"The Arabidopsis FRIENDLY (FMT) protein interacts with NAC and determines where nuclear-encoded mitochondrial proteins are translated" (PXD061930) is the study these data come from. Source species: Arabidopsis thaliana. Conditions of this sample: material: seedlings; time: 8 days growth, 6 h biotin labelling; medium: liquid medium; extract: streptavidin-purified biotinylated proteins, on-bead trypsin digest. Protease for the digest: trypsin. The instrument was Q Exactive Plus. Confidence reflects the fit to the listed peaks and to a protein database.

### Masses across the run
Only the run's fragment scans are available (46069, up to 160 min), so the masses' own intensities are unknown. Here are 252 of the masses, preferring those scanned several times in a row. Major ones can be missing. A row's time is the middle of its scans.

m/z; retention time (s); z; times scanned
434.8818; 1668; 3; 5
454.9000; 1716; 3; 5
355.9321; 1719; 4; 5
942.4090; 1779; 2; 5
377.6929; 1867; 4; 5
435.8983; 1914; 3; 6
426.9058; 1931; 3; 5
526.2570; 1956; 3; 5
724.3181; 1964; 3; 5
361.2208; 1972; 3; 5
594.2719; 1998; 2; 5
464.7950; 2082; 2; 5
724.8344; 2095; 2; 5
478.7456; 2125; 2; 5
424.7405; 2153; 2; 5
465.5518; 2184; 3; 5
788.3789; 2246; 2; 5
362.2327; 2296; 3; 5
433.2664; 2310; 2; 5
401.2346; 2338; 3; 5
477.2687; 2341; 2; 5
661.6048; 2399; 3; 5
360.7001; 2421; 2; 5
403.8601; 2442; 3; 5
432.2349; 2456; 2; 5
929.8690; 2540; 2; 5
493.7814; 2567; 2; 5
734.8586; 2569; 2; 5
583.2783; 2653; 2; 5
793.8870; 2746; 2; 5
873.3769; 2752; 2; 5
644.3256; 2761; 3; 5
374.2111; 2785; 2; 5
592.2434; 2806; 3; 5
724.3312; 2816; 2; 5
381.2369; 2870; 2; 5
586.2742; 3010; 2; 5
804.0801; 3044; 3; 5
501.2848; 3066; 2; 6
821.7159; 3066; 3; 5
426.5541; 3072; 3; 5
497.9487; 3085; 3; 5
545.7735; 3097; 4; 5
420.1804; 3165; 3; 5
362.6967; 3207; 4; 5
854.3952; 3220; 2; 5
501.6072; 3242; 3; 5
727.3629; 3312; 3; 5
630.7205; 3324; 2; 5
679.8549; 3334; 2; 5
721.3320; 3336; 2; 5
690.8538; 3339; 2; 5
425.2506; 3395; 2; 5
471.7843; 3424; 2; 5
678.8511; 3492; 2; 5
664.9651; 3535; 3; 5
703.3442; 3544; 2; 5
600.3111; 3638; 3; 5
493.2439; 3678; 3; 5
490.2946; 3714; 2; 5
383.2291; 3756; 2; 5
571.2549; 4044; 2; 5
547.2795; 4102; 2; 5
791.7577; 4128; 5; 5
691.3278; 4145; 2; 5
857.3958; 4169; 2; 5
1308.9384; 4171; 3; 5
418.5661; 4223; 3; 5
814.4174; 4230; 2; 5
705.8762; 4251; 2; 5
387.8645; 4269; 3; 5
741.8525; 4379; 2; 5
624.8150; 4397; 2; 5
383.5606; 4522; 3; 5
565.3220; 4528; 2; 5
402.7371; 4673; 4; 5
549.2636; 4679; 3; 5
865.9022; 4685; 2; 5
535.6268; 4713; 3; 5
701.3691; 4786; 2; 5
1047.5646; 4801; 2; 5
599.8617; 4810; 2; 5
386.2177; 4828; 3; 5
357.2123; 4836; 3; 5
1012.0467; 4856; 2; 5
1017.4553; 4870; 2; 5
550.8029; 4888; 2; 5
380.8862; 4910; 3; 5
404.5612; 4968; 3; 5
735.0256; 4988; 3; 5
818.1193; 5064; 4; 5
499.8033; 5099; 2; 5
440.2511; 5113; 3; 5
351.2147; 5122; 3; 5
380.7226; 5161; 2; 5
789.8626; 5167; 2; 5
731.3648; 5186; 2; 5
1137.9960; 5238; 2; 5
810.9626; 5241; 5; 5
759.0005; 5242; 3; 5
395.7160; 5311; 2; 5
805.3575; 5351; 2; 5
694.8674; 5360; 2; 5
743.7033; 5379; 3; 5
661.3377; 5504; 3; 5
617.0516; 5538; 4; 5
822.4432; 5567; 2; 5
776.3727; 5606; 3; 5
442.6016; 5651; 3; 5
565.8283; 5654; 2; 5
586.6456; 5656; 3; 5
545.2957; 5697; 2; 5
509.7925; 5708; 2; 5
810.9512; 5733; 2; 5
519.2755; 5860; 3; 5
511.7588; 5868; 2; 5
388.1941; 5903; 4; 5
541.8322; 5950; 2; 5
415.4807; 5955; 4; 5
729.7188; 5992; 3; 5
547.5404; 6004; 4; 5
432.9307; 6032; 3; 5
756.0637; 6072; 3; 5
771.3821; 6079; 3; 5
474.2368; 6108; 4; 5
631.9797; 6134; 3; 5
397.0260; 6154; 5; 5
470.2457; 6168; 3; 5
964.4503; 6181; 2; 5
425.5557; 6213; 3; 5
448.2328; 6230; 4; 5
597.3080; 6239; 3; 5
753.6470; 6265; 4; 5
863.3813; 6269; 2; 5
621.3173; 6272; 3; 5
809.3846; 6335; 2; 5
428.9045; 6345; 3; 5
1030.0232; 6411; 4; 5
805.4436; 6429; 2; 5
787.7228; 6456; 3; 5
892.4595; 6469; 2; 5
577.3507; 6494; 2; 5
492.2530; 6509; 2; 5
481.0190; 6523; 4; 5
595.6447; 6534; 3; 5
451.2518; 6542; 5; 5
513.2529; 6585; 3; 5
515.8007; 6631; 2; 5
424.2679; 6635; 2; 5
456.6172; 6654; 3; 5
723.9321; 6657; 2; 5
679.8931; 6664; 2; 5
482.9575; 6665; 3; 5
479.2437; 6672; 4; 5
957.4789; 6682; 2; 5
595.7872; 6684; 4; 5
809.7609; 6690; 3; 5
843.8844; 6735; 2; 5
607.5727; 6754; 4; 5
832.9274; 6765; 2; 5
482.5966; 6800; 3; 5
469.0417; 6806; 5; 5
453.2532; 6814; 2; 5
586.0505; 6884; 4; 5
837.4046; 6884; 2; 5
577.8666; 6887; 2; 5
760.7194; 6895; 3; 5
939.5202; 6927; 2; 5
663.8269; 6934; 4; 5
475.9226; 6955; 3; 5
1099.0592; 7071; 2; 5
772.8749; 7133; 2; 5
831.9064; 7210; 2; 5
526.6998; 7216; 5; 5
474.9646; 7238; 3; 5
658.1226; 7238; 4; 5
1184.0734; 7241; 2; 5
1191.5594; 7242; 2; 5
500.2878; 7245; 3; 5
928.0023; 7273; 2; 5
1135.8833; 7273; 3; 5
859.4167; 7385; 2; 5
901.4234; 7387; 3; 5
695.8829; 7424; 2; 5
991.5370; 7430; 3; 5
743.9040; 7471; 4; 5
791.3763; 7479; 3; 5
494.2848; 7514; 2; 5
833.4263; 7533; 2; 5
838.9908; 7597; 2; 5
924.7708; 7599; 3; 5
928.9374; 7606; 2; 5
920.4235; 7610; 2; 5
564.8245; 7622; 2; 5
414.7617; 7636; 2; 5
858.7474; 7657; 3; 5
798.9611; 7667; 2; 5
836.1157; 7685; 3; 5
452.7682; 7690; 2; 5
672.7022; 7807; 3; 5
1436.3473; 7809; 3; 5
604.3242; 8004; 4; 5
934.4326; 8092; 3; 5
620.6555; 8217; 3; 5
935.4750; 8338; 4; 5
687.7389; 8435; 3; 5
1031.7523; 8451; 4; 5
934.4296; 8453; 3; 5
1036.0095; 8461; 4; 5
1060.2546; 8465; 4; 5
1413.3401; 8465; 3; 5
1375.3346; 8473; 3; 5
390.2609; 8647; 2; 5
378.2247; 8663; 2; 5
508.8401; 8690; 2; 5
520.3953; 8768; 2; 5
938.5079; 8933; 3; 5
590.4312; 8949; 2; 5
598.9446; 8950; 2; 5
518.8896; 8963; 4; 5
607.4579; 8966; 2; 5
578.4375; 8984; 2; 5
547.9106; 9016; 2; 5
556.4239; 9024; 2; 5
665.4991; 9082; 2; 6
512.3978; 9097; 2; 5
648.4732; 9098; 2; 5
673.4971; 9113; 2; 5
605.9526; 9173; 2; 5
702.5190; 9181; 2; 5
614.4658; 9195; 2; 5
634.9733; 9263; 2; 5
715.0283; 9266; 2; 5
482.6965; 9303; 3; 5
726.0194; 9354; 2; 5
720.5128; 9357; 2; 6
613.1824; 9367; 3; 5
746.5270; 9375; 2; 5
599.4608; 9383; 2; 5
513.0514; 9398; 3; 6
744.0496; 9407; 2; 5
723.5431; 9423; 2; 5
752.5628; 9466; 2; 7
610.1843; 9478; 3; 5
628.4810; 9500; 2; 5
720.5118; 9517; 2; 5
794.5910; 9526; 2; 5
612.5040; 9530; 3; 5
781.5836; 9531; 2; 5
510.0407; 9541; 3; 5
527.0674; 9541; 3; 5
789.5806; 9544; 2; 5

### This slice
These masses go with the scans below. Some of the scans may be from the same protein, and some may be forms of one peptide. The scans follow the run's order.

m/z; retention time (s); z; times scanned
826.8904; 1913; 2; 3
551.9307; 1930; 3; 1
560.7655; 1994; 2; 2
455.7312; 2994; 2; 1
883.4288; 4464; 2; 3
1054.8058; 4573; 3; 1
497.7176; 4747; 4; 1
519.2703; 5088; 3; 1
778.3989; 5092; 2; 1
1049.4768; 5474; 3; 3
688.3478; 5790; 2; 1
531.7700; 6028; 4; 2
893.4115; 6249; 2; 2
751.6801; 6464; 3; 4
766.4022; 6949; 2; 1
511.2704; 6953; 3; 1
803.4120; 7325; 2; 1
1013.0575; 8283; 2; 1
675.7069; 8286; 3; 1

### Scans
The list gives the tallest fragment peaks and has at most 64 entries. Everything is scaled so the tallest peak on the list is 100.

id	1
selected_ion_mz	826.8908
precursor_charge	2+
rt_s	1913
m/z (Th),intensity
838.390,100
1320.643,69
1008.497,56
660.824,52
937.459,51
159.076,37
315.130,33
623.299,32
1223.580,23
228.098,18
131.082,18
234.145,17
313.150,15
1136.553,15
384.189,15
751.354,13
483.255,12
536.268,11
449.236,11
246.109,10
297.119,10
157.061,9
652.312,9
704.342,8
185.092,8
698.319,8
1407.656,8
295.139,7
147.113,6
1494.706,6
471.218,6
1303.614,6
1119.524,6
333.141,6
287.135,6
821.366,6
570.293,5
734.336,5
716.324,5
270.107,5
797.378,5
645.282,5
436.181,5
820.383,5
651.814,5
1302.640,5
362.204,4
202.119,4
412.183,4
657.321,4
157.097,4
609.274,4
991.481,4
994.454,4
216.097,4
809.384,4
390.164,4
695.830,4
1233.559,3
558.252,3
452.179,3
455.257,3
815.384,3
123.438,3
Peak assignments: 131.082 [a2]; 147.113 [y1]; 157.097 [int SP-CO]; 159.076 [b2]; 185.092 [int SP]; 216.097 [int SQ]; 228.098 [b3-H2O]; 234.145 [y2]; 246.109 [b3]; 287.135 [int SQA]; 295.139 [int PSQ-H2O]; 313.150 [int PSQ]; 315.130 [b4-H2O]; 333.141 [b4]; 362.204 [y3]; 384.189 [int PSQA]; 390.164 [int SQSS]; 412.183 [b5-H2O]; 449.236 [y4]; 483.255 [int PSQAV]; 536.268 [y5]; 623.299 [y6]; 645.282 [b7]; 651.814 [y13-H2O^2]; 652.312 [y13-NH3^2]; 660.824 [y13^2]; 695.830 [y14-NH3^2]; 704.342 [y14^2]; 716.324 [b8]; 734.336 [y7-NH3]; 751.354 [y7]; 797.378 [b9-H2O]; 815.384 [b9]; 820.383 [y8-H2O]; 821.366 [y8-NH3]; 838.390 [y8]; 937.459 [y9]; 1008.497 [y10]; 1119.524 [y11-NH3]; 1136.553 [y11]; 1223.580 [y12]; 1302.640 [y13-H2O]; 1303.614 [y13-NH3]; 1320.643 [y13]; 1494.706 [y15]
Sequence: SASSPSQAVSQSSSQSK (very strong)
Protein: Protein ESSENTIAL FOR POTEXVIRUS ACCUMULATION 1 (EXA1, Q9FMM3)

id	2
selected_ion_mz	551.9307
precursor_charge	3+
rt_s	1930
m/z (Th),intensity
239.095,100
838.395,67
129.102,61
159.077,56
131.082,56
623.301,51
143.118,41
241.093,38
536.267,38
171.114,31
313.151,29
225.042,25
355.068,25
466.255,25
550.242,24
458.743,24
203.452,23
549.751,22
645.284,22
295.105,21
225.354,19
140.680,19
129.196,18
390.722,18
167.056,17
Peak assignments: 129.102 [y1-H2O]; 131.082 [a2]; 159.077 [b2]; 313.151 [int PSQ]; 536.267 [y5]; 623.301 [y6]; 645.284 [b7]; 838.395 [y8]
Sequence: SASSPSQAVSQSSSQSK isolated at M+1 (strong)
Protein: Protein ESSENTIAL FOR POTEXVIRUS ACCUMULATION 1 (EXA1, Q9FMM3)

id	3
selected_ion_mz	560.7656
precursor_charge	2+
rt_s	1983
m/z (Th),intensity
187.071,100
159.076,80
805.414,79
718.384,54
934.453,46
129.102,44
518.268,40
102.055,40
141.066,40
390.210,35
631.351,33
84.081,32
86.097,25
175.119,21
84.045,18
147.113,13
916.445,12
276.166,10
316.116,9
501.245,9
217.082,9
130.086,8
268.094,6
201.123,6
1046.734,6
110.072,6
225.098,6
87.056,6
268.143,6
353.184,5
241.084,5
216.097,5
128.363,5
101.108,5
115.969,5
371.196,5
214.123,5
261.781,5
Peak assignments: 84.045 [immonium E-H2O]; 86.097 [immonium L/I]; 87.056 [immonium N]; 102.055 [immonium E]; 159.076 [a2]; 175.119 [y1]; 187.071 [b2]; 201.123 [int SL]; 216.097 [int NT]; 217.082 [int ES]; 276.166 [y2]; 316.116 [b3]; 390.210 [y3]; 501.245 [y4-NH3]; 518.268 [y4]; 631.351 [y5]; 718.384 [y6]; 805.414 [y7]; 916.445 [y8-H2O]; 934.453 [y8]
Sequence: GEESSLQNTR (very strong)
Protein: Protein ESSENTIAL FOR POTEXVIRUS ACCUMULATION 1 (EXA1, Q9FMM3)

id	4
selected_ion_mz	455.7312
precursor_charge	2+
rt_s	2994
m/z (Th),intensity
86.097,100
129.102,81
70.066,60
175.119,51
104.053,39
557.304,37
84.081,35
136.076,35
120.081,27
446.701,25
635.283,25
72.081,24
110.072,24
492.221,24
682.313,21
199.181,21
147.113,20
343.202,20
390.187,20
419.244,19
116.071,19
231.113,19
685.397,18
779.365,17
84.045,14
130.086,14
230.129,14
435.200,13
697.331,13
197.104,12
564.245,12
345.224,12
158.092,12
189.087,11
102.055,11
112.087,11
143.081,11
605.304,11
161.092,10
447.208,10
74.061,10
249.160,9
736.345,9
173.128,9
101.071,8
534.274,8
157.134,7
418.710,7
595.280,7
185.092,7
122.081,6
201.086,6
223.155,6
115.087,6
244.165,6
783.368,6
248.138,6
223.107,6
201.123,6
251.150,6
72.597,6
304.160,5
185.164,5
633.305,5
Peak assignments: 86.097 [immonium L/I]; 104.053 [immonium M]; 112.087 [immonium R-NH3]; 136.076 [immonium Y]; 158.092 [y1-NH3]; 175.119 [y1]; 197.104 [b2-NH3]; 418.710 [y6-NH3^2]; 419.244 [y3]; 435.200 [int RYD]; 492.221 [b4]; 534.274 [y4]; 605.304 [b5]; 697.331 [y5]; 736.345 [b6]
Sequence: GRYDIMR (very strong)
Protein: Glutamate--cysteine ligase, chloroplastic (GSH1, P46309)

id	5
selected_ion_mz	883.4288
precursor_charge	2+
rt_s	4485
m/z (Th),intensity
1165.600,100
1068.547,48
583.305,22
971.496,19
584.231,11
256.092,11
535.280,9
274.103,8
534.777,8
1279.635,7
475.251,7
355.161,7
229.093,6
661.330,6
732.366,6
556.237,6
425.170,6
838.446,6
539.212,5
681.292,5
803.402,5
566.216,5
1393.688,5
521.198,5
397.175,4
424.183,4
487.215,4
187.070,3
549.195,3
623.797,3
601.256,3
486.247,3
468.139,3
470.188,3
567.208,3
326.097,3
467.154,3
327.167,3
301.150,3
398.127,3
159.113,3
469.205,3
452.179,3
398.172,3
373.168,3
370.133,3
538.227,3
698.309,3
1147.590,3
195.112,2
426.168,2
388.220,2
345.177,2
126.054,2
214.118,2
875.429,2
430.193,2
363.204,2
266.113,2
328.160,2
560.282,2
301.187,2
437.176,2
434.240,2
Peak assignments: 187.070 [b2]; 195.112 [int PP]; 214.118 [int VN]; 229.093 [int NN]; 256.092 [b3-H2O]; 274.103 [b3]; 301.150 [int SVN]; 301.187 [y3]; 328.160 [int VNN]; 345.177 [a4]; 355.161 [b4-H2O]; 363.204 [int PPPA]; 373.168 [b4]; 388.220 [y4]; 430.193 [int ESVN]; 434.240 [int PPPAA]; 469.205 [b5-H2O]; 470.188 [b5-NH3]; 475.251 [y5]; 486.247 [y10^2]; 487.215 [b5]; 534.777 [y11^2]; 535.280 [y11^2+i]; 583.305 [y12^2]; 584.231 [b6-NH3]; 601.256 [b6]; 661.330 [y6]; 681.292 [b7-NH3]; 698.309 [b7]; 732.366 [y7]; 803.402 [y8]; 971.496 [y10]; 1068.547 [y11]; 1147.590 [y12-H2O]; 1165.600 [y12]; 1279.635 [y13]; 1393.688 [y14]
Sequence: GESVNNPPPAAAWSSGPK (very strong)
Protein: Protein ESSENTIAL FOR POTEXVIRUS ACCUMULATION 1 (EXA1, Q9FMM3)

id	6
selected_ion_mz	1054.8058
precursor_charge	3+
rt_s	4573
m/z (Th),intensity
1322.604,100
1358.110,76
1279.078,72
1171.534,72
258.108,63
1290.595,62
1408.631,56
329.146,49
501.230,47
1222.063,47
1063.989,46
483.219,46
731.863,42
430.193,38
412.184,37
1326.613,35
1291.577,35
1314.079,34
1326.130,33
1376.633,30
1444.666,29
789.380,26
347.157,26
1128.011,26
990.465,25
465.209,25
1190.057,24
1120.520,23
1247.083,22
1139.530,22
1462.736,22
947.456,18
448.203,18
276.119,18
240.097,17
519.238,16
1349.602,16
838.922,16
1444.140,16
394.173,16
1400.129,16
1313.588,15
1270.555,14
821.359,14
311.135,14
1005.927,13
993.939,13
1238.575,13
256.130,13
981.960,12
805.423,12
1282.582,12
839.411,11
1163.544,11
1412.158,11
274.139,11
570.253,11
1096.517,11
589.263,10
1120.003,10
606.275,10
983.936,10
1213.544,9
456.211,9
Peak assignments: 256.130 [int TAT-H2O]; 258.108 [b3-H2O]; 274.139 [int TAT]; 276.119 [b3]; 329.146 [b4-H2O]; 347.157 [b4]; 430.193 [b5-H2O]; 448.203 [b5]; 501.230 [b6-H2O]; 519.238 [b6]; 606.275 [b7]; 731.863 [y13^2]; 789.380 [y14^2]; 805.423 [y7]; 821.359 [b9]; 838.922 [y15^2]; 981.960 [y18-NH3^2]; 990.465 [y18^2]; 1063.989 [y19^2]; 1120.520 [y10]; 1128.011 [y20^2]; 1139.530 [y21-CH4SO^2]; 1171.534 [y21^2]; 1190.057 [y22-CH4SO^2]; 1213.544 [y22-NH3^2]; 1222.063 [y22^2]; 1247.083 [y23-CH4SO^2]; 1270.555 [y23-NH3^2]; 1279.078 [y23^2]; 1290.595 [y24-CH4SO^2]; 1313.588 [y24-H2O^2]; 1314.079 [b26-H2O^2]; 1322.604 [y24^2]; 1349.602 [y25-NH3^2]; 1358.110 [y25^2]; 1376.633 [y26-CH4SO^2]; 1400.129 [y26-NH3^2]; 1408.631 [y26^2]; 1444.140 [b28^2]; 1462.736 [y13]
Sequence: SSTATASNTSQM[Oxidation]SSEVDSVRGEESSLQNTR (very strong)
Protein: Protein ESSENTIAL FOR POTEXVIRUS ACCUMULATION 1 (EXA1, Q9FMM3)

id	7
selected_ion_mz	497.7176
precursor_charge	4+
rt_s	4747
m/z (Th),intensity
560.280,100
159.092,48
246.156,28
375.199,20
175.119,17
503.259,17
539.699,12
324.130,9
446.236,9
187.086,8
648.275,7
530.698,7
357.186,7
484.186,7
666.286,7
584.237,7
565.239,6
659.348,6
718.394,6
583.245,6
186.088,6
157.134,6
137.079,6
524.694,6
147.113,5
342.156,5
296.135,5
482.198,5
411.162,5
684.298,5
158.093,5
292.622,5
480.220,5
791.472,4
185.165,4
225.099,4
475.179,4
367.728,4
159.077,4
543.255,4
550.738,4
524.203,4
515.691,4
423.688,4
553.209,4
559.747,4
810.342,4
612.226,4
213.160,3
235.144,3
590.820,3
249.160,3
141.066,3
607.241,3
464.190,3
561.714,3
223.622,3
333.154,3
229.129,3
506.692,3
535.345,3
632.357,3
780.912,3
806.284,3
Peak assignments: -
Sequence: unidentified

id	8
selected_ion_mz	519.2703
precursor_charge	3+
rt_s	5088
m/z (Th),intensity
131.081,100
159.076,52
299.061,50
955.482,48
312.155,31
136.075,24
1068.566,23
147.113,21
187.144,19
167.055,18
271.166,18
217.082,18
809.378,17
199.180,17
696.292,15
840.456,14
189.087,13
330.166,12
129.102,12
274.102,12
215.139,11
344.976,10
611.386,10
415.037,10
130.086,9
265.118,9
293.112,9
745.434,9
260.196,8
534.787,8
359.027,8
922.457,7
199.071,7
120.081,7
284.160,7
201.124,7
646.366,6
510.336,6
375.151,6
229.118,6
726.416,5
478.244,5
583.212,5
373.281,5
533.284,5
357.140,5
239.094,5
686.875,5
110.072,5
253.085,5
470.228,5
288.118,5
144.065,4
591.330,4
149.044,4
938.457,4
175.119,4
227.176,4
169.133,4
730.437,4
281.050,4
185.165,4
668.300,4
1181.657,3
Peak assignments: 110.072 [immonium H]; 129.102 [y1-H2O]; 130.086 [y1-NH3]; 131.081 [a2]; 147.113 [y1]; 159.076 [b2]; 187.144 [y3^2]; 189.087 [int DT-CO]; 199.071 [int DT-H2O]; 199.180 [int LI-CO]; 201.124 [int ID-CO]; 215.139 [int TL]; 217.082 [int DT]; 227.176 [int LI]; 229.118 [int ID]; 260.196 [y2]; 274.102 [b3]; 288.118 [int ADT]; 312.155 [int DTL-H2O]; 330.166 [int DTL]; 357.140 [b4-H2O]; 373.281 [y3]; 375.151 [b4]; 470.228 [b5-H2O]; 478.244 [y8^2]; 510.336 [y4]; 534.787 [y9^2]; 591.330 [y10^2]; 611.386 [y5]; 726.416 [y6]; 840.456 [y7]; 938.457 [y8-NH3]; 955.482 [y8]; 1068.566 [y9]; 1181.657 [y10]
Sequence: SADTLIDNDTHLIK (very strong)
Protein: Protein ESSENTIAL FOR POTEXVIRUS ACCUMULATION 1 (EXA1, Q9FMM3)

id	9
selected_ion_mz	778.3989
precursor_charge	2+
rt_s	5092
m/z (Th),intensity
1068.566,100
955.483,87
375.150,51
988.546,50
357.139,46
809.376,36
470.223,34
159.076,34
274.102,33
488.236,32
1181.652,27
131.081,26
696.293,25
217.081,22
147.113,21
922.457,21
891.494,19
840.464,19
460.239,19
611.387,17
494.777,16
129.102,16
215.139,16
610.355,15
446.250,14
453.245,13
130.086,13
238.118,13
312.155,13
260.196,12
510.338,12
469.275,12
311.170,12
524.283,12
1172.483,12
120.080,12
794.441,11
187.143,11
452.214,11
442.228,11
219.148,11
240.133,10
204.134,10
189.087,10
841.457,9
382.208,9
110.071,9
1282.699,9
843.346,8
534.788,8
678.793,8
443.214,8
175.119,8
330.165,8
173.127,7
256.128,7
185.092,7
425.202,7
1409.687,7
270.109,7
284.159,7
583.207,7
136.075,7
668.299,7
Same neutral mass as scan 8, at another charge and at about the same time. Shared peaks include that scan's y2, y4, y5, y7, y8, y9, y9^2 and y10.
Peak assignments: 110.071 [immonium H]; 129.102 [y1-H2O]; 130.086 [y1-NH3]; 131.081 [a2]; 147.113 [y1]; 159.076 [b2]; 187.143 [int TL-CO]; 189.087 [int DT-CO]; 215.139 [int TL]; 217.081 [int DT]; 260.196 [y2]; 274.102 [b3]; 312.155 [int DTL-H2O]; 330.165 [int DTL]; 357.139 [b4-H2O]; 375.150 [b4]; 460.239 [a5]; 470.223 [b5-H2O]; 488.236 [b5]; 510.338 [y4]; 534.788 [y9^2]; 611.387 [y5]; 840.464 [y7]; 955.483 [y8]; 1068.566 [y9]; 1181.652 [y10]; 1282.699 [y11]; 1409.687 [b13]
Sequence: SADTLIDNDTHLIK (very strong)
Protein: Protein ESSENTIAL FOR POTEXVIRUS ACCUMULATION 1 (EXA1, Q9FMM3)

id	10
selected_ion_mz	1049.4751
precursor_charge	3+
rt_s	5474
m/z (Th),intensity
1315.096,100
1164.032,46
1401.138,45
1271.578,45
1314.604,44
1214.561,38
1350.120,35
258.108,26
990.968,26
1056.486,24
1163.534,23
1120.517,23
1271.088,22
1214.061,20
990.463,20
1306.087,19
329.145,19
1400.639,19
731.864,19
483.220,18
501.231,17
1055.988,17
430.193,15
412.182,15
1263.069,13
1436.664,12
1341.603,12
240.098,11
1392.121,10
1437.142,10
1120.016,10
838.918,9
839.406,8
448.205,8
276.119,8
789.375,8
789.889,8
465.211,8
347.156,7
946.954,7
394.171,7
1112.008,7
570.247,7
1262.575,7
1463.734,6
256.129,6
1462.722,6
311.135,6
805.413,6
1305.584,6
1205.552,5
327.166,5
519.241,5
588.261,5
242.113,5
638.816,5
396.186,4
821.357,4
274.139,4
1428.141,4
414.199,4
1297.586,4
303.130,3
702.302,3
Against scan 6, this peptide measures about 15.99 Da lighter. Shared peaks include scan 6's b9, y7, y10, y13, y13^2, y14^2, y15^2 and y18^2. Shifted by that mass, divided by the ion's charge: scan 6's y19^2 to 1055.988, y20^2 to 1120.016, y21^2 to 1163.534, y22^2 to 1214.061, y23^2 to 1271.088.
Peak assignments: 256.129 [int TAT-H2O]; 258.108 [b3-H2O]; 274.139 [int TAT]; 276.119 [b3]; 303.130 [int SNT]; 329.145 [b4-H2O]; 347.156 [b4]; 430.193 [b5-H2O]; 448.205 [b5]; 501.231 [b6-H2O]; 519.241 [b6]; 588.261 [b7-H2O]; 638.816 [y11^2]; 702.302 [b8-H2O]; 731.864 [y13^2]; 789.375 [y14^2]; 805.413 [y7]; 821.357 [b9]; 838.918 [y15^2]; 946.954 [y17^2]; 990.463 [y18^2]; 990.968 [y18^2+i]; 1055.988 [y19^2]; 1056.486 [y19^2+i]; 1120.016 [y20^2]; 1120.517 [y10]; 1163.534 [y21^2]; 1164.032 [y21^2+i]; 1205.552 [y22-NH3^2]; 1214.061 [y22^2]; 1214.561 [y22^2+i]; 1262.575 [y23-NH3^2]; 1263.069 [y23-NH3^2+i]; 1271.088 [y23^2]; 1305.584 [y24-H2O^2]; 1306.087 [b26-H2O^2]; 1314.604 [y24^2]; 1315.096 [b26^2]; 1341.603 [y25-NH3^2]; 1350.120 [y25^2]; 1392.121 [y26-NH3^2]; 1400.639 [y26^2]; 1401.138 [y26^2+i]; 1462.722 [y13]; 1463.734 [y13+i]
Sequence: SSTATASNTSQMSSEVDSVRGEESSLQNTR (very strong)
Protein: Protein ESSENTIAL FOR POTEXVIRUS ACCUMULATION 1 (EXA1, Q9FMM3)

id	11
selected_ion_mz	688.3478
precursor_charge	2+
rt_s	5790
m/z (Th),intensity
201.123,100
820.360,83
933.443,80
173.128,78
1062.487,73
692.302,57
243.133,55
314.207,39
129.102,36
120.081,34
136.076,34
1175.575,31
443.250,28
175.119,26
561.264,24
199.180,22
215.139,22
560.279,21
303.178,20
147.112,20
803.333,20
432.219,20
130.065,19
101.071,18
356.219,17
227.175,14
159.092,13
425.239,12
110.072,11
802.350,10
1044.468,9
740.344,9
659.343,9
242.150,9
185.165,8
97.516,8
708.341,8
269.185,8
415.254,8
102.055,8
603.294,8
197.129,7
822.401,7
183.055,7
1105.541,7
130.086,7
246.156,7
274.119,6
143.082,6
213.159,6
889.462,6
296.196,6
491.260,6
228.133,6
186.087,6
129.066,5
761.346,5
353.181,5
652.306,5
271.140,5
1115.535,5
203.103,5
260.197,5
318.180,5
Peak assignments: 101.071 [immonium Q]; 102.055 [immonium E]; 173.128 [a2]; 175.119 [y1]; 199.180 [int LL-CO]; 201.123 [b2]; 215.139 [int LE-CO]; 227.175 [int LL]; 242.150 [int IQ]; 243.133 [int LE]; 296.196 [b3-H2O]; 303.178 [y2]; 314.207 [b3]; 356.219 [int LLE]; 415.254 [a4]; 425.239 [b4-H2O]; 432.219 [y3]; 443.250 [b4]; 561.264 [y4]; 692.302 [y5]; 802.350 [y6-H2O]; 803.333 [y6-NH3]; 820.360 [y6]; 933.443 [y7]; 1044.468 [y8-H2O]; 1062.487 [y8]; 1175.575 [y9]
Sequence: SLLEIQMEEQR (very strong)
Protein: Protein ESSENTIAL FOR POTEXVIRUS ACCUMULATION 1 (EXA1, Q9FMM3)

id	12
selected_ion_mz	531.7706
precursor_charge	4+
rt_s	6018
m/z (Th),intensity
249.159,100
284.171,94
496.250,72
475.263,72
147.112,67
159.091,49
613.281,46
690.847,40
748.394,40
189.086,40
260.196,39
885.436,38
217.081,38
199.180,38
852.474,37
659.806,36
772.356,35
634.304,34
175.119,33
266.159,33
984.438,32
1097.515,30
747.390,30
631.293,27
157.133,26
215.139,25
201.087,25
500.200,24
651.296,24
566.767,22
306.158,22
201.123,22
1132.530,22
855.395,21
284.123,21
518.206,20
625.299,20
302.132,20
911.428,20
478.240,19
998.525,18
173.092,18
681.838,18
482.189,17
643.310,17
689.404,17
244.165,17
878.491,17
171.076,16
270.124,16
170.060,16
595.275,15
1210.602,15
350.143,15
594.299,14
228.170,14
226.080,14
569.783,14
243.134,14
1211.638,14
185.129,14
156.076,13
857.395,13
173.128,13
Peak assignments: 147.112 [y1]; 189.086 [a2]; 217.081 [b2]; 266.159 [y2-H2O]; 284.123 [int AET-H2O]; 284.171 [y2]; 302.132 [int AET]; 350.143 [int PDH]; 478.240 [y4-H2O]; 496.250 [y4]; 500.200 [b5-H2O]; 518.206 [b5]; 569.783 [y10^2]; 613.281 [b6-H2O]; 625.299 [y11-H2O^2]; 631.293 [b6]; 634.304 [y11^2]; 681.838 [y12-H2O^2]; 690.847 [y12^2]; 747.390 [y13^2]; 748.394 [b14-H2O^2]; 911.428 [y8]
Sequence: SEAETLLIENLGSRDPDHK (very strong)
Protein: Protein ESSENTIAL FOR POTEXVIRUS ACCUMULATION 1 (EXA1, Q9FMM3)

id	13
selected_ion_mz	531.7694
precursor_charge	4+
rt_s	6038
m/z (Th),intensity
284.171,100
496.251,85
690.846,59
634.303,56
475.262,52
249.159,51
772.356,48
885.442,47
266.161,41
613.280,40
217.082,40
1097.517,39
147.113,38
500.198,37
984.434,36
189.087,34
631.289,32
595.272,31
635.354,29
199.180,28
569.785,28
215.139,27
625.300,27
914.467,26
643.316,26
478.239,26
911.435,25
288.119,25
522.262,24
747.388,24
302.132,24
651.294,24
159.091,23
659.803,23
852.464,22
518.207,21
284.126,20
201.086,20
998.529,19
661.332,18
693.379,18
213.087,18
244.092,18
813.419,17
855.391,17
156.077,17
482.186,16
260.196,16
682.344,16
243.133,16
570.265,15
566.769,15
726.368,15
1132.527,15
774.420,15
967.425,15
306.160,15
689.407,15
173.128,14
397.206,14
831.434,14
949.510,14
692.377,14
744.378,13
The same precursor as scan 12 and at about the same time. Recurring here: scan 12's y1, y2, y4, y8, y10^2, y11^2, y12^2 and y13^2.
Peak assignments: 147.113 [y1]; 189.087 [a2]; 201.086 [int EA]; 213.087 [int DP]; 215.139 [int TL]; 217.082 [b2]; 243.133 [int IE]; 244.092 [int EN]; 266.161 [y2-H2O]; 284.126 [int AET-H2O]; 284.171 [y2]; 288.119 [b3]; 302.132 [int AET]; 478.239 [y4-H2O]; 496.251 [y4]; 500.198 [b5-H2O]; 518.207 [b5]; 569.785 [y10^2]; 613.280 [b6-H2O]; 625.300 [y11-H2O^2]; 631.289 [b6]; 634.303 [y11^2]; 690.846 [y12^2]; 726.368 [b7-H2O]; 744.378 [b7]; 747.388 [y13^2]; 911.435 [y8]
Sequence: SEAETLLIENLGSRDPDHK (very strong)
Protein: Protein ESSENTIAL FOR POTEXVIRUS ACCUMULATION 1 (EXA1, Q9FMM3)

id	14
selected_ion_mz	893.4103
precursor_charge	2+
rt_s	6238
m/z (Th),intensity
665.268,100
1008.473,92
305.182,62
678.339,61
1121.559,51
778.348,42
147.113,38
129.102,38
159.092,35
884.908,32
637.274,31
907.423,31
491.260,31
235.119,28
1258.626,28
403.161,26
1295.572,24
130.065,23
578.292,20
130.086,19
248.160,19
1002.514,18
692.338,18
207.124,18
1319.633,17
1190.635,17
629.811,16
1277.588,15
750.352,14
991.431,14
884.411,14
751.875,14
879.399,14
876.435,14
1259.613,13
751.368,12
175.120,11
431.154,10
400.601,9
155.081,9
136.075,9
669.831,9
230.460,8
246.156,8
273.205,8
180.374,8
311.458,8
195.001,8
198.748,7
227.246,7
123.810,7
Peak assignments: 129.102 [y1-H2O]; 130.086 [y1-NH3]; 147.113 [y1]; 159.092 [immonium W]; 207.124 [int PH-CO]; 235.119 [int PH]; 248.160 [y2]; 305.182 [y3]; 403.161 [a4]; 431.154 [b4]; 491.260 [y4]; 578.292 [y5]; 629.811 [y11^2]; 637.274 [a6]; 665.268 [b6]; 669.831 [y12-NH3^2]; 678.339 [y12^2]; 692.338 [y6]; 750.352 [a7]; 751.875 [y13^2]; 778.348 [b7]; 879.399 [b8]; 884.411 [prec-H2O^2]; 884.908 [prec-NH3^2]; 907.423 [y8]; 1008.473 [y9]; 1121.559 [y10]; 1258.626 [y11]; 1295.572 [b12]
Sequence: [Gln->pyro-Glu]-QGDFPHLTSQNSWGTK (very strong)
Protein: Protein ESSENTIAL FOR POTEXVIRUS ACCUMULATION 1 (EXA1, Q9FMM3)

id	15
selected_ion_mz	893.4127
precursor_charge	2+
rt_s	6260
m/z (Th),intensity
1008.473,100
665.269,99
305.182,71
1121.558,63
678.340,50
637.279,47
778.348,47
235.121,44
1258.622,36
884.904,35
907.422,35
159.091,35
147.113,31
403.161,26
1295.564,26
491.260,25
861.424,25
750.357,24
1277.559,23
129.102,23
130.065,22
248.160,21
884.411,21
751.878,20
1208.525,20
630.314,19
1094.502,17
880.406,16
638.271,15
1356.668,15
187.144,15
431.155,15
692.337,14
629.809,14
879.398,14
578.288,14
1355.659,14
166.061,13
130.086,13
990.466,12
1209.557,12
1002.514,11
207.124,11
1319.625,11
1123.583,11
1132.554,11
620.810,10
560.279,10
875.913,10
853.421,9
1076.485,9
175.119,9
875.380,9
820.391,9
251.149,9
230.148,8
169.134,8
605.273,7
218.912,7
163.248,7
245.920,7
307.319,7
Same precursor as scan 14 and at about the same time. Recurring here: scan 14's y6, y8, y9, y10, y11, y11^2, y12^2 and y13^2.
Peak assignments: 129.102 [y1-H2O]; 130.086 [y1-NH3]; 147.113 [y1]; 159.091 [immonium W]; 207.124 [int PH-CO]; 230.148 [y2-H2O]; 235.121 [int PH]; 248.160 [y2]; 251.149 [int HL]; 305.182 [y3]; 403.161 [a4]; 431.155 [b4]; 491.260 [y4]; 560.279 [y5-H2O]; 578.288 [y5]; 620.810 [y11-H2O^2]; 629.809 [y11^2]; 630.314 [y11^2+i]; 665.269 [b6]; 678.340 [y12^2]; 692.337 [y6]; 750.357 [a7]; 751.878 [y13^2]; 778.348 [b7]; 820.391 [y7]; 879.398 [b8]; 884.411 [prec-H2O^2]; 884.904 [prec-NH3^2]; 907.422 [y8]; 990.466 [y9-H2O]; 1008.473 [y9]; 1076.485 [b10-H2O]; 1094.502 [b10]; 1121.558 [y10]; 1208.525 [b11]; 1258.622 [y11]; 1277.559 [b12-H2O]; 1295.564 [b12]; 1355.659 [y12]; 1356.668 [y12+i]
Sequence: [Gln->pyro-Glu]-QGDFPHLTSQNSWGTK (very strong)
Protein: Protein ESSENTIAL FOR POTEXVIRUS ACCUMULATION 1 (EXA1, Q9FMM3)

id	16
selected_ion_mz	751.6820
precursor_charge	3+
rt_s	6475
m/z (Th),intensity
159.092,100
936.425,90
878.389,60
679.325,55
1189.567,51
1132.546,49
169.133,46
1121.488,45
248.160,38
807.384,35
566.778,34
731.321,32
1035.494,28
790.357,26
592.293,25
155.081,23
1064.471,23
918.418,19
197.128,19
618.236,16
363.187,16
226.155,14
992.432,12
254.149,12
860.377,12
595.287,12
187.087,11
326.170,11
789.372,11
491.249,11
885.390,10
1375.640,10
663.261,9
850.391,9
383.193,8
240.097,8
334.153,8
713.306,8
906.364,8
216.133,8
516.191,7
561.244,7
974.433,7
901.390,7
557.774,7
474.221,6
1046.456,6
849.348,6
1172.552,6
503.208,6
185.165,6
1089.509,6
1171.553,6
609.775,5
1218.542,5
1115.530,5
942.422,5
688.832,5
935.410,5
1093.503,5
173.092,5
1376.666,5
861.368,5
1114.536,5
Peak assignments: 155.081 [int GP]; 159.092 [immonium W]; 169.133 [int PV-CO]; 173.092 [y3-H2O^2]; 197.128 [int PV]; 216.133 [b2]; 248.160 [y2]; 254.149 [int GPV]; 326.170 [int PVE]; 334.153 [int FW]; 363.187 [y3]; 383.193 [int GPVE]; 474.221 [y4-NH3]; 491.249 [y4]; 503.208 [b5]; 557.774 [y10-H2O^2]; 561.244 [b10^2]; 566.778 [y10^2]; 592.293 [y5]; 595.287 [y11^2]; 609.775 [b11^2]; 618.236 [b6]; 679.325 [y6]; 713.306 [b7-H2O]; 731.321 [b7]; 789.372 [y7-H2O]; 790.357 [y7-NH3]; 807.384 [y7]; 850.391 [a8]; 860.377 [b8-H2O]; 861.368 [b8-NH3]; 878.389 [b8]; 918.418 [y8-H2O]; 936.425 [y8]; 1035.494 [y9]; 1046.456 [b9-H2O]; 1064.471 [b9]; 1114.536 [y10-H2O]; 1115.530 [y10-NH3]; 1121.488 [b10]; 1132.546 [y10]; 1171.553 [y11-H2O]; 1172.552 [y11-NH3]; 1189.567 [y11]; 1218.542 [b11]; 1375.640 [y12]
Sequence: SKGDDDLFWGPVEQSTQDTK (very strong)
Protein: Protein ESSENTIAL FOR POTEXVIRUS ACCUMULATION 1 (EXA1, Q9FMM3)

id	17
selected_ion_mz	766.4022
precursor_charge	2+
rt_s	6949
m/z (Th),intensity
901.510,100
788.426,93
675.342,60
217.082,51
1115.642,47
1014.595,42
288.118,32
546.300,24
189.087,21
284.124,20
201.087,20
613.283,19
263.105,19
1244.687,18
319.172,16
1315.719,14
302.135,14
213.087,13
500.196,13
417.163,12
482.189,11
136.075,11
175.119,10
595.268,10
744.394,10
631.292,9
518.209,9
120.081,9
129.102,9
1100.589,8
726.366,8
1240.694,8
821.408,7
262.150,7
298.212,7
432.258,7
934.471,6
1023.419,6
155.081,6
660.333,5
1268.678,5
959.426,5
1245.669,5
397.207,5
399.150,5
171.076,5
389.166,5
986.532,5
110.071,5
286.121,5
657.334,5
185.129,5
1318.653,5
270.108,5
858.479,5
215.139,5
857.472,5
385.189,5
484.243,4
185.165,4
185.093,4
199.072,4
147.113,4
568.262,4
Compared with scan 13, this peptide measures about 592.26 Da lighter. The peaks in common include scan 13's b2, b3, b5 and b6. Moved by the same mass: that scan's y8 to 319.172 (y3 here).
Peak assignments: 175.119 [y1]; 189.087 [a2]; 199.072 [b2-H2O]; 201.087 [int EA]; 215.139 [int TL]; 217.082 [b2]; 262.150 [y2]; 270.108 [b3-H2O]; 284.124 [int AET-H2O]; 288.118 [b3]; 302.135 [int AET]; 319.172 [y3]; 389.166 [a4]; 399.150 [b4-H2O]; 417.163 [b4]; 432.258 [y4]; 500.196 [b5-H2O]; 518.209 [b5]; 546.300 [y5]; 613.283 [b6-H2O]; 631.292 [b6]; 657.334 [y6-H2O]; 675.342 [y6]; 726.366 [b7-H2O]; 788.426 [y7]; 901.510 [y8]; 1014.595 [y9]; 1115.642 [y10]; 1244.687 [y11]; 1315.719 [y12]
Sequence: SEAETLLIENLGSR (very strong)
Protein: Protein ESSENTIAL FOR POTEXVIRUS ACCUMULATION 1 (EXA1, Q9FMM3)

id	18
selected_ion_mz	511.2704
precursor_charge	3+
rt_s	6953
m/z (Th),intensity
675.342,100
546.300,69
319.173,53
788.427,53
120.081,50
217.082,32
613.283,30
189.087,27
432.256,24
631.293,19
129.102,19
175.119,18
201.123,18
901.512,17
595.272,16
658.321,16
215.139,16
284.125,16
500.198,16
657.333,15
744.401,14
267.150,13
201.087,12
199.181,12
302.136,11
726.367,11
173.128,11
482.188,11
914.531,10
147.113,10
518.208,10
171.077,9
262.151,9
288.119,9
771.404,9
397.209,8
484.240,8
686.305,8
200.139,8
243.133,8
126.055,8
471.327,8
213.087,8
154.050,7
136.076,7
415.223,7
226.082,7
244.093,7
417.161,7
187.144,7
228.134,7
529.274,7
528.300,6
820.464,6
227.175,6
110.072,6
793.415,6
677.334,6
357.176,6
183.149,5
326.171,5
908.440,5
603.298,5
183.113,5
Same neutral mass as scan 17, in a different charge state and at about the same time. Shared peaks include scan 17's y1, y2, y3, y4, y5, y6, y7 and y8.
Peak assignments: 175.119 [y1]; 187.144 [int TL-CO]; 189.087 [a2]; 199.181 [int LL-CO]; 200.139 [int NL-CO]; 201.087 [int EA]; 215.139 [int TL]; 217.082 [b2]; 226.082 [int EN-H2O]; 227.175 [int LL]; 228.134 [int NL]; 243.133 [int IE]; 244.093 [int EN]; 262.151 [y2]; 284.125 [int AET-H2O]; 288.119 [b3]; 302.136 [int AET]; 319.173 [y3]; 357.176 [int IEN]; 417.161 [b4]; 432.256 [y4]; 500.198 [b5-H2O]; 518.208 [b5]; 529.274 [y5-NH3]; 546.300 [y5]; 603.298 [a6]; 613.283 [b6-H2O]; 631.293 [b6]; 657.333 [y6-H2O]; 658.321 [y6-NH3]; 675.342 [y6]; 726.367 [b7-H2O]; 771.404 [y7-NH3]; 788.427 [y7]; 901.512 [y8]
Sequence: SEAETLLIENLGSR (very strong)
Protein: Protein ESSENTIAL FOR POTEXVIRUS ACCUMULATION 1 (EXA1, Q9FMM3)

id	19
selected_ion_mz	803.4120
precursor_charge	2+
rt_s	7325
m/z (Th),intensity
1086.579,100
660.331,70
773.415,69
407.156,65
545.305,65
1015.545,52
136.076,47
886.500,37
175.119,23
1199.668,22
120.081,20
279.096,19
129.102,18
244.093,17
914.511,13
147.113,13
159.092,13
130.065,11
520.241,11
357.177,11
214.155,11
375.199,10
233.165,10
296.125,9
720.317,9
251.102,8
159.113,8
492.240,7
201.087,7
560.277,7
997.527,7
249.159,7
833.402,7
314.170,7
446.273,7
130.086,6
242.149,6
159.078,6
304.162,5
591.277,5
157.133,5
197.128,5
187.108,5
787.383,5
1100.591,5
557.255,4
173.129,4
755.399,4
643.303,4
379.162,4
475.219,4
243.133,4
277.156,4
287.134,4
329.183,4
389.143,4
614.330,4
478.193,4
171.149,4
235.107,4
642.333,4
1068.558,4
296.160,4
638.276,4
Peak assignments: 136.076 [immonium Y]; 175.119 [y1]; 201.087 [int AE]; 214.155 [int QI-CO]; 242.149 [int QI]; 243.133 [int EL]; 244.093 [int DQ]; 251.102 [a2]; 279.096 [b2]; 287.134 [y2-NH3]; 296.160 [int IAE-H2O]; 304.162 [y2]; 314.170 [int IAE]; 357.177 [int DQI]; 375.199 [y3]; 379.162 [a3]; 389.143 [b3-H2O]; 407.156 [b3]; 520.241 [b4]; 545.305 [y5]; 591.277 [b5]; 643.303 [y6-NH3]; 660.331 [y6]; 720.317 [b6]; 755.399 [y7-H2O]; 773.415 [y7]; 833.402 [b7]; 886.500 [y8]; 997.527 [y9-H2O]; 1015.545 [y9]; 1086.579 [y10]; 1199.668 [y11]
Sequence: YDQIAELLN[Deamidated]GIAER (very strong)
Protein: Glutamate--cysteine ligase, chloroplastic (GSH1, P46309)

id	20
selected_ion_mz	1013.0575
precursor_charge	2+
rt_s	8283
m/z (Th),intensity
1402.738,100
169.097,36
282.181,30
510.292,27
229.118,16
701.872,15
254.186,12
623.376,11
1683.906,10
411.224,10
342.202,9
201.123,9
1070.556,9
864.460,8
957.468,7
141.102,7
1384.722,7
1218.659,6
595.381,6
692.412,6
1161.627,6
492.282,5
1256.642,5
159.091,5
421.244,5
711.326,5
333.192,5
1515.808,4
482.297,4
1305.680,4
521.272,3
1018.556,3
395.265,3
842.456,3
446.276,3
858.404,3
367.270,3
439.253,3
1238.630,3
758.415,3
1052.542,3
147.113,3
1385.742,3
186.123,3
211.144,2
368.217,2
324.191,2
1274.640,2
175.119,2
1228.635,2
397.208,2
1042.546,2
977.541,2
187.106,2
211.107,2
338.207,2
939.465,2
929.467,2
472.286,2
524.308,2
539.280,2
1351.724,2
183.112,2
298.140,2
Peak assignments: 141.102 [int PA-CO]; 147.113 [y1]; 159.091 [immonium W]; 169.097 [int PA]; 201.123 [a2]; 211.107 [b2-H2O]; 211.144 [int LP]; 229.118 [b2]; 282.181 [int LPA]; 324.191 [b3-H2O]; 333.192 [y2]; 342.202 [b3]; 395.265 [int LPAI]; 421.244 [b4-H2O]; 439.253 [b4]; 446.276 [y3]; 482.297 [a5]; 492.282 [b5-H2O]; 510.292 [b5]; 539.280 [int PSGPSL]; 595.381 [a6]; 623.376 [b6]; 692.412 [y5]; 701.872 [y13^2]; 758.415 [y14^2]; 842.456 [y16^2]; 864.460 [y7]; 977.541 [y8]; 1161.627 [y10]; 1305.680 [y12]; 1384.722 [y13-H2O]; 1402.738 [y13]; 1515.808 [y14]; 1683.906 [y16]
Sequence: EVLPAIPSGPSLGDFVLWK (very strong)
Protein: Protein ESSENTIAL FOR POTEXVIRUS ACCUMULATION 1 (EXA1, Q9FMM3)

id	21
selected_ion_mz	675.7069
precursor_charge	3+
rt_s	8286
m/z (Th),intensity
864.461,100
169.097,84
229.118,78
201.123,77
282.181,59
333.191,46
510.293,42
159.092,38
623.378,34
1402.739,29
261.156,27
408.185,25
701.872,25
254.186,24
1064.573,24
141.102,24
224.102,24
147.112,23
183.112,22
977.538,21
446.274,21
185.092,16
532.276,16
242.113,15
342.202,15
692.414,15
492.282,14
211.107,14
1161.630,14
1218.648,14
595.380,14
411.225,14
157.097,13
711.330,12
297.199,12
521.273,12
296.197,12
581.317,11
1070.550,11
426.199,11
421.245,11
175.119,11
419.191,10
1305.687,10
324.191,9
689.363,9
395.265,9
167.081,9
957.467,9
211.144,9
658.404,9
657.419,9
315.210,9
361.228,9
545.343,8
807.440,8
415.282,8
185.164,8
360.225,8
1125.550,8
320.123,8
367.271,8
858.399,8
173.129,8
Same neutral mass as scan 20, in a different charge state and at about the same time. Shared peaks include that scan's y2, y3, y5, y7, y8, y12, y13 and y13^2.
Peak assignments: 141.102 [int PA-CO]; 147.112 [y1]; 157.097 [int PS-CO]; 159.092 [immonium W]; 167.081 [int PS-H2O]; 169.097 [int PA]; 185.092 [int PS]; 201.123 [a2]; 211.107 [b2-H2O]; 211.144 [int LP]; 224.102 [int PSG-H2O]; 229.118 [b2]; 242.113 [int PSG]; 282.181 [int LPA]; 320.123 [int GDF]; 324.191 [b3-H2O]; 333.191 [y2]; 342.202 [b3]; 360.225 [int FVL]; 395.265 [int LPAI]; 419.191 [int GDFV]; 421.245 [b4-H2O]; 426.199 [int PSGPS]; 446.274 [y3]; 492.282 [b5-H2O]; 510.293 [b5]; 545.343 [y4]; 581.317 [y10^2]; 595.380 [a6]; 623.378 [b6]; 692.414 [y5]; 701.872 [y13^2]; 807.440 [y6]; 864.461 [y7]; 977.538 [y8]; 1064.573 [y9]; 1218.648 [y11]; 1305.687 [y12]; 1402.739 [y13]
Sequence: EVLPAIPSGPSLGDFVLWK (very strong)
Protein: Protein ESSENTIAL FOR POTEXVIRUS ACCUMULATION 1 (EXA1, Q9FMM3)

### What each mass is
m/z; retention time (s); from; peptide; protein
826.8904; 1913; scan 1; SASSPSQAVSQSSSQSK; EXA1
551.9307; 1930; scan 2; SASSPSQAVSQSSSQSK isolated at M+1; EXA1
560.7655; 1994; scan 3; GEESSLQNTR; EXA1
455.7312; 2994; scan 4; GRYDIMR; GSH1
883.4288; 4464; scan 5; GESVNNPPPAAAWSSGPK; EXA1
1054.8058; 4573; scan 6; SSTATASNTSQM[Oxidation]SSEVDSVRGEESSLQNTR; EXA1
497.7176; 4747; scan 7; not assigned; -
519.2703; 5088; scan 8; SADTLIDNDTHLIK; EXA1
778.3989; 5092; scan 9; SADTLIDNDTHLIK; EXA1
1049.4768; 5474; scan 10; SSTATASNTSQMSSEVDSVRGEESSLQNTR; EXA1
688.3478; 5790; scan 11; SLLEIQMEEQR; EXA1
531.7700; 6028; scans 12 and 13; SEAETLLIENLGSRDPDHK; EXA1
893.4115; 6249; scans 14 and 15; [Gln->pyro-Glu]-QGDFPHLTSQNSWGTK; EXA1
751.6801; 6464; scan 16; SKGDDDLFWGPVEQSTQDTK; EXA1
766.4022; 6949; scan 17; SEAETLLIENLGSR; EXA1
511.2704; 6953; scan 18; SEAETLLIENLGSR; EXA1
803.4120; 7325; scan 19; YDQIAELLN[Deamidated]GIAER; GSH1
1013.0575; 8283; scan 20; EVLPAIPSGPSLGDFVLWK; EXA1
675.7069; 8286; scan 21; EVLPAIPSGPSLGDFVLWK; EXA1

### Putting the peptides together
- Scans 1, 2, 3, 5, 6, 8, 9, 10, 11, 12, 13, 14, 15, 16, 17, 18, 20 and 21: 11 peptides of Protein ESSENTIAL FOR POTEXVIRUS ACCUMULATION 1 (EXA1, Q9FMM3). These scans cover residues 1151-1194, 1211-1221, 1386-1422, 1472-1524 and 1606-1624 of its 1714 residues.
- Scans 4 and 19: 2 peptides of Glutamate--cysteine ligase, chloroplastic (GSH1, P46309). These scans cover residues 129-142 and 227-233 of its 522 residues.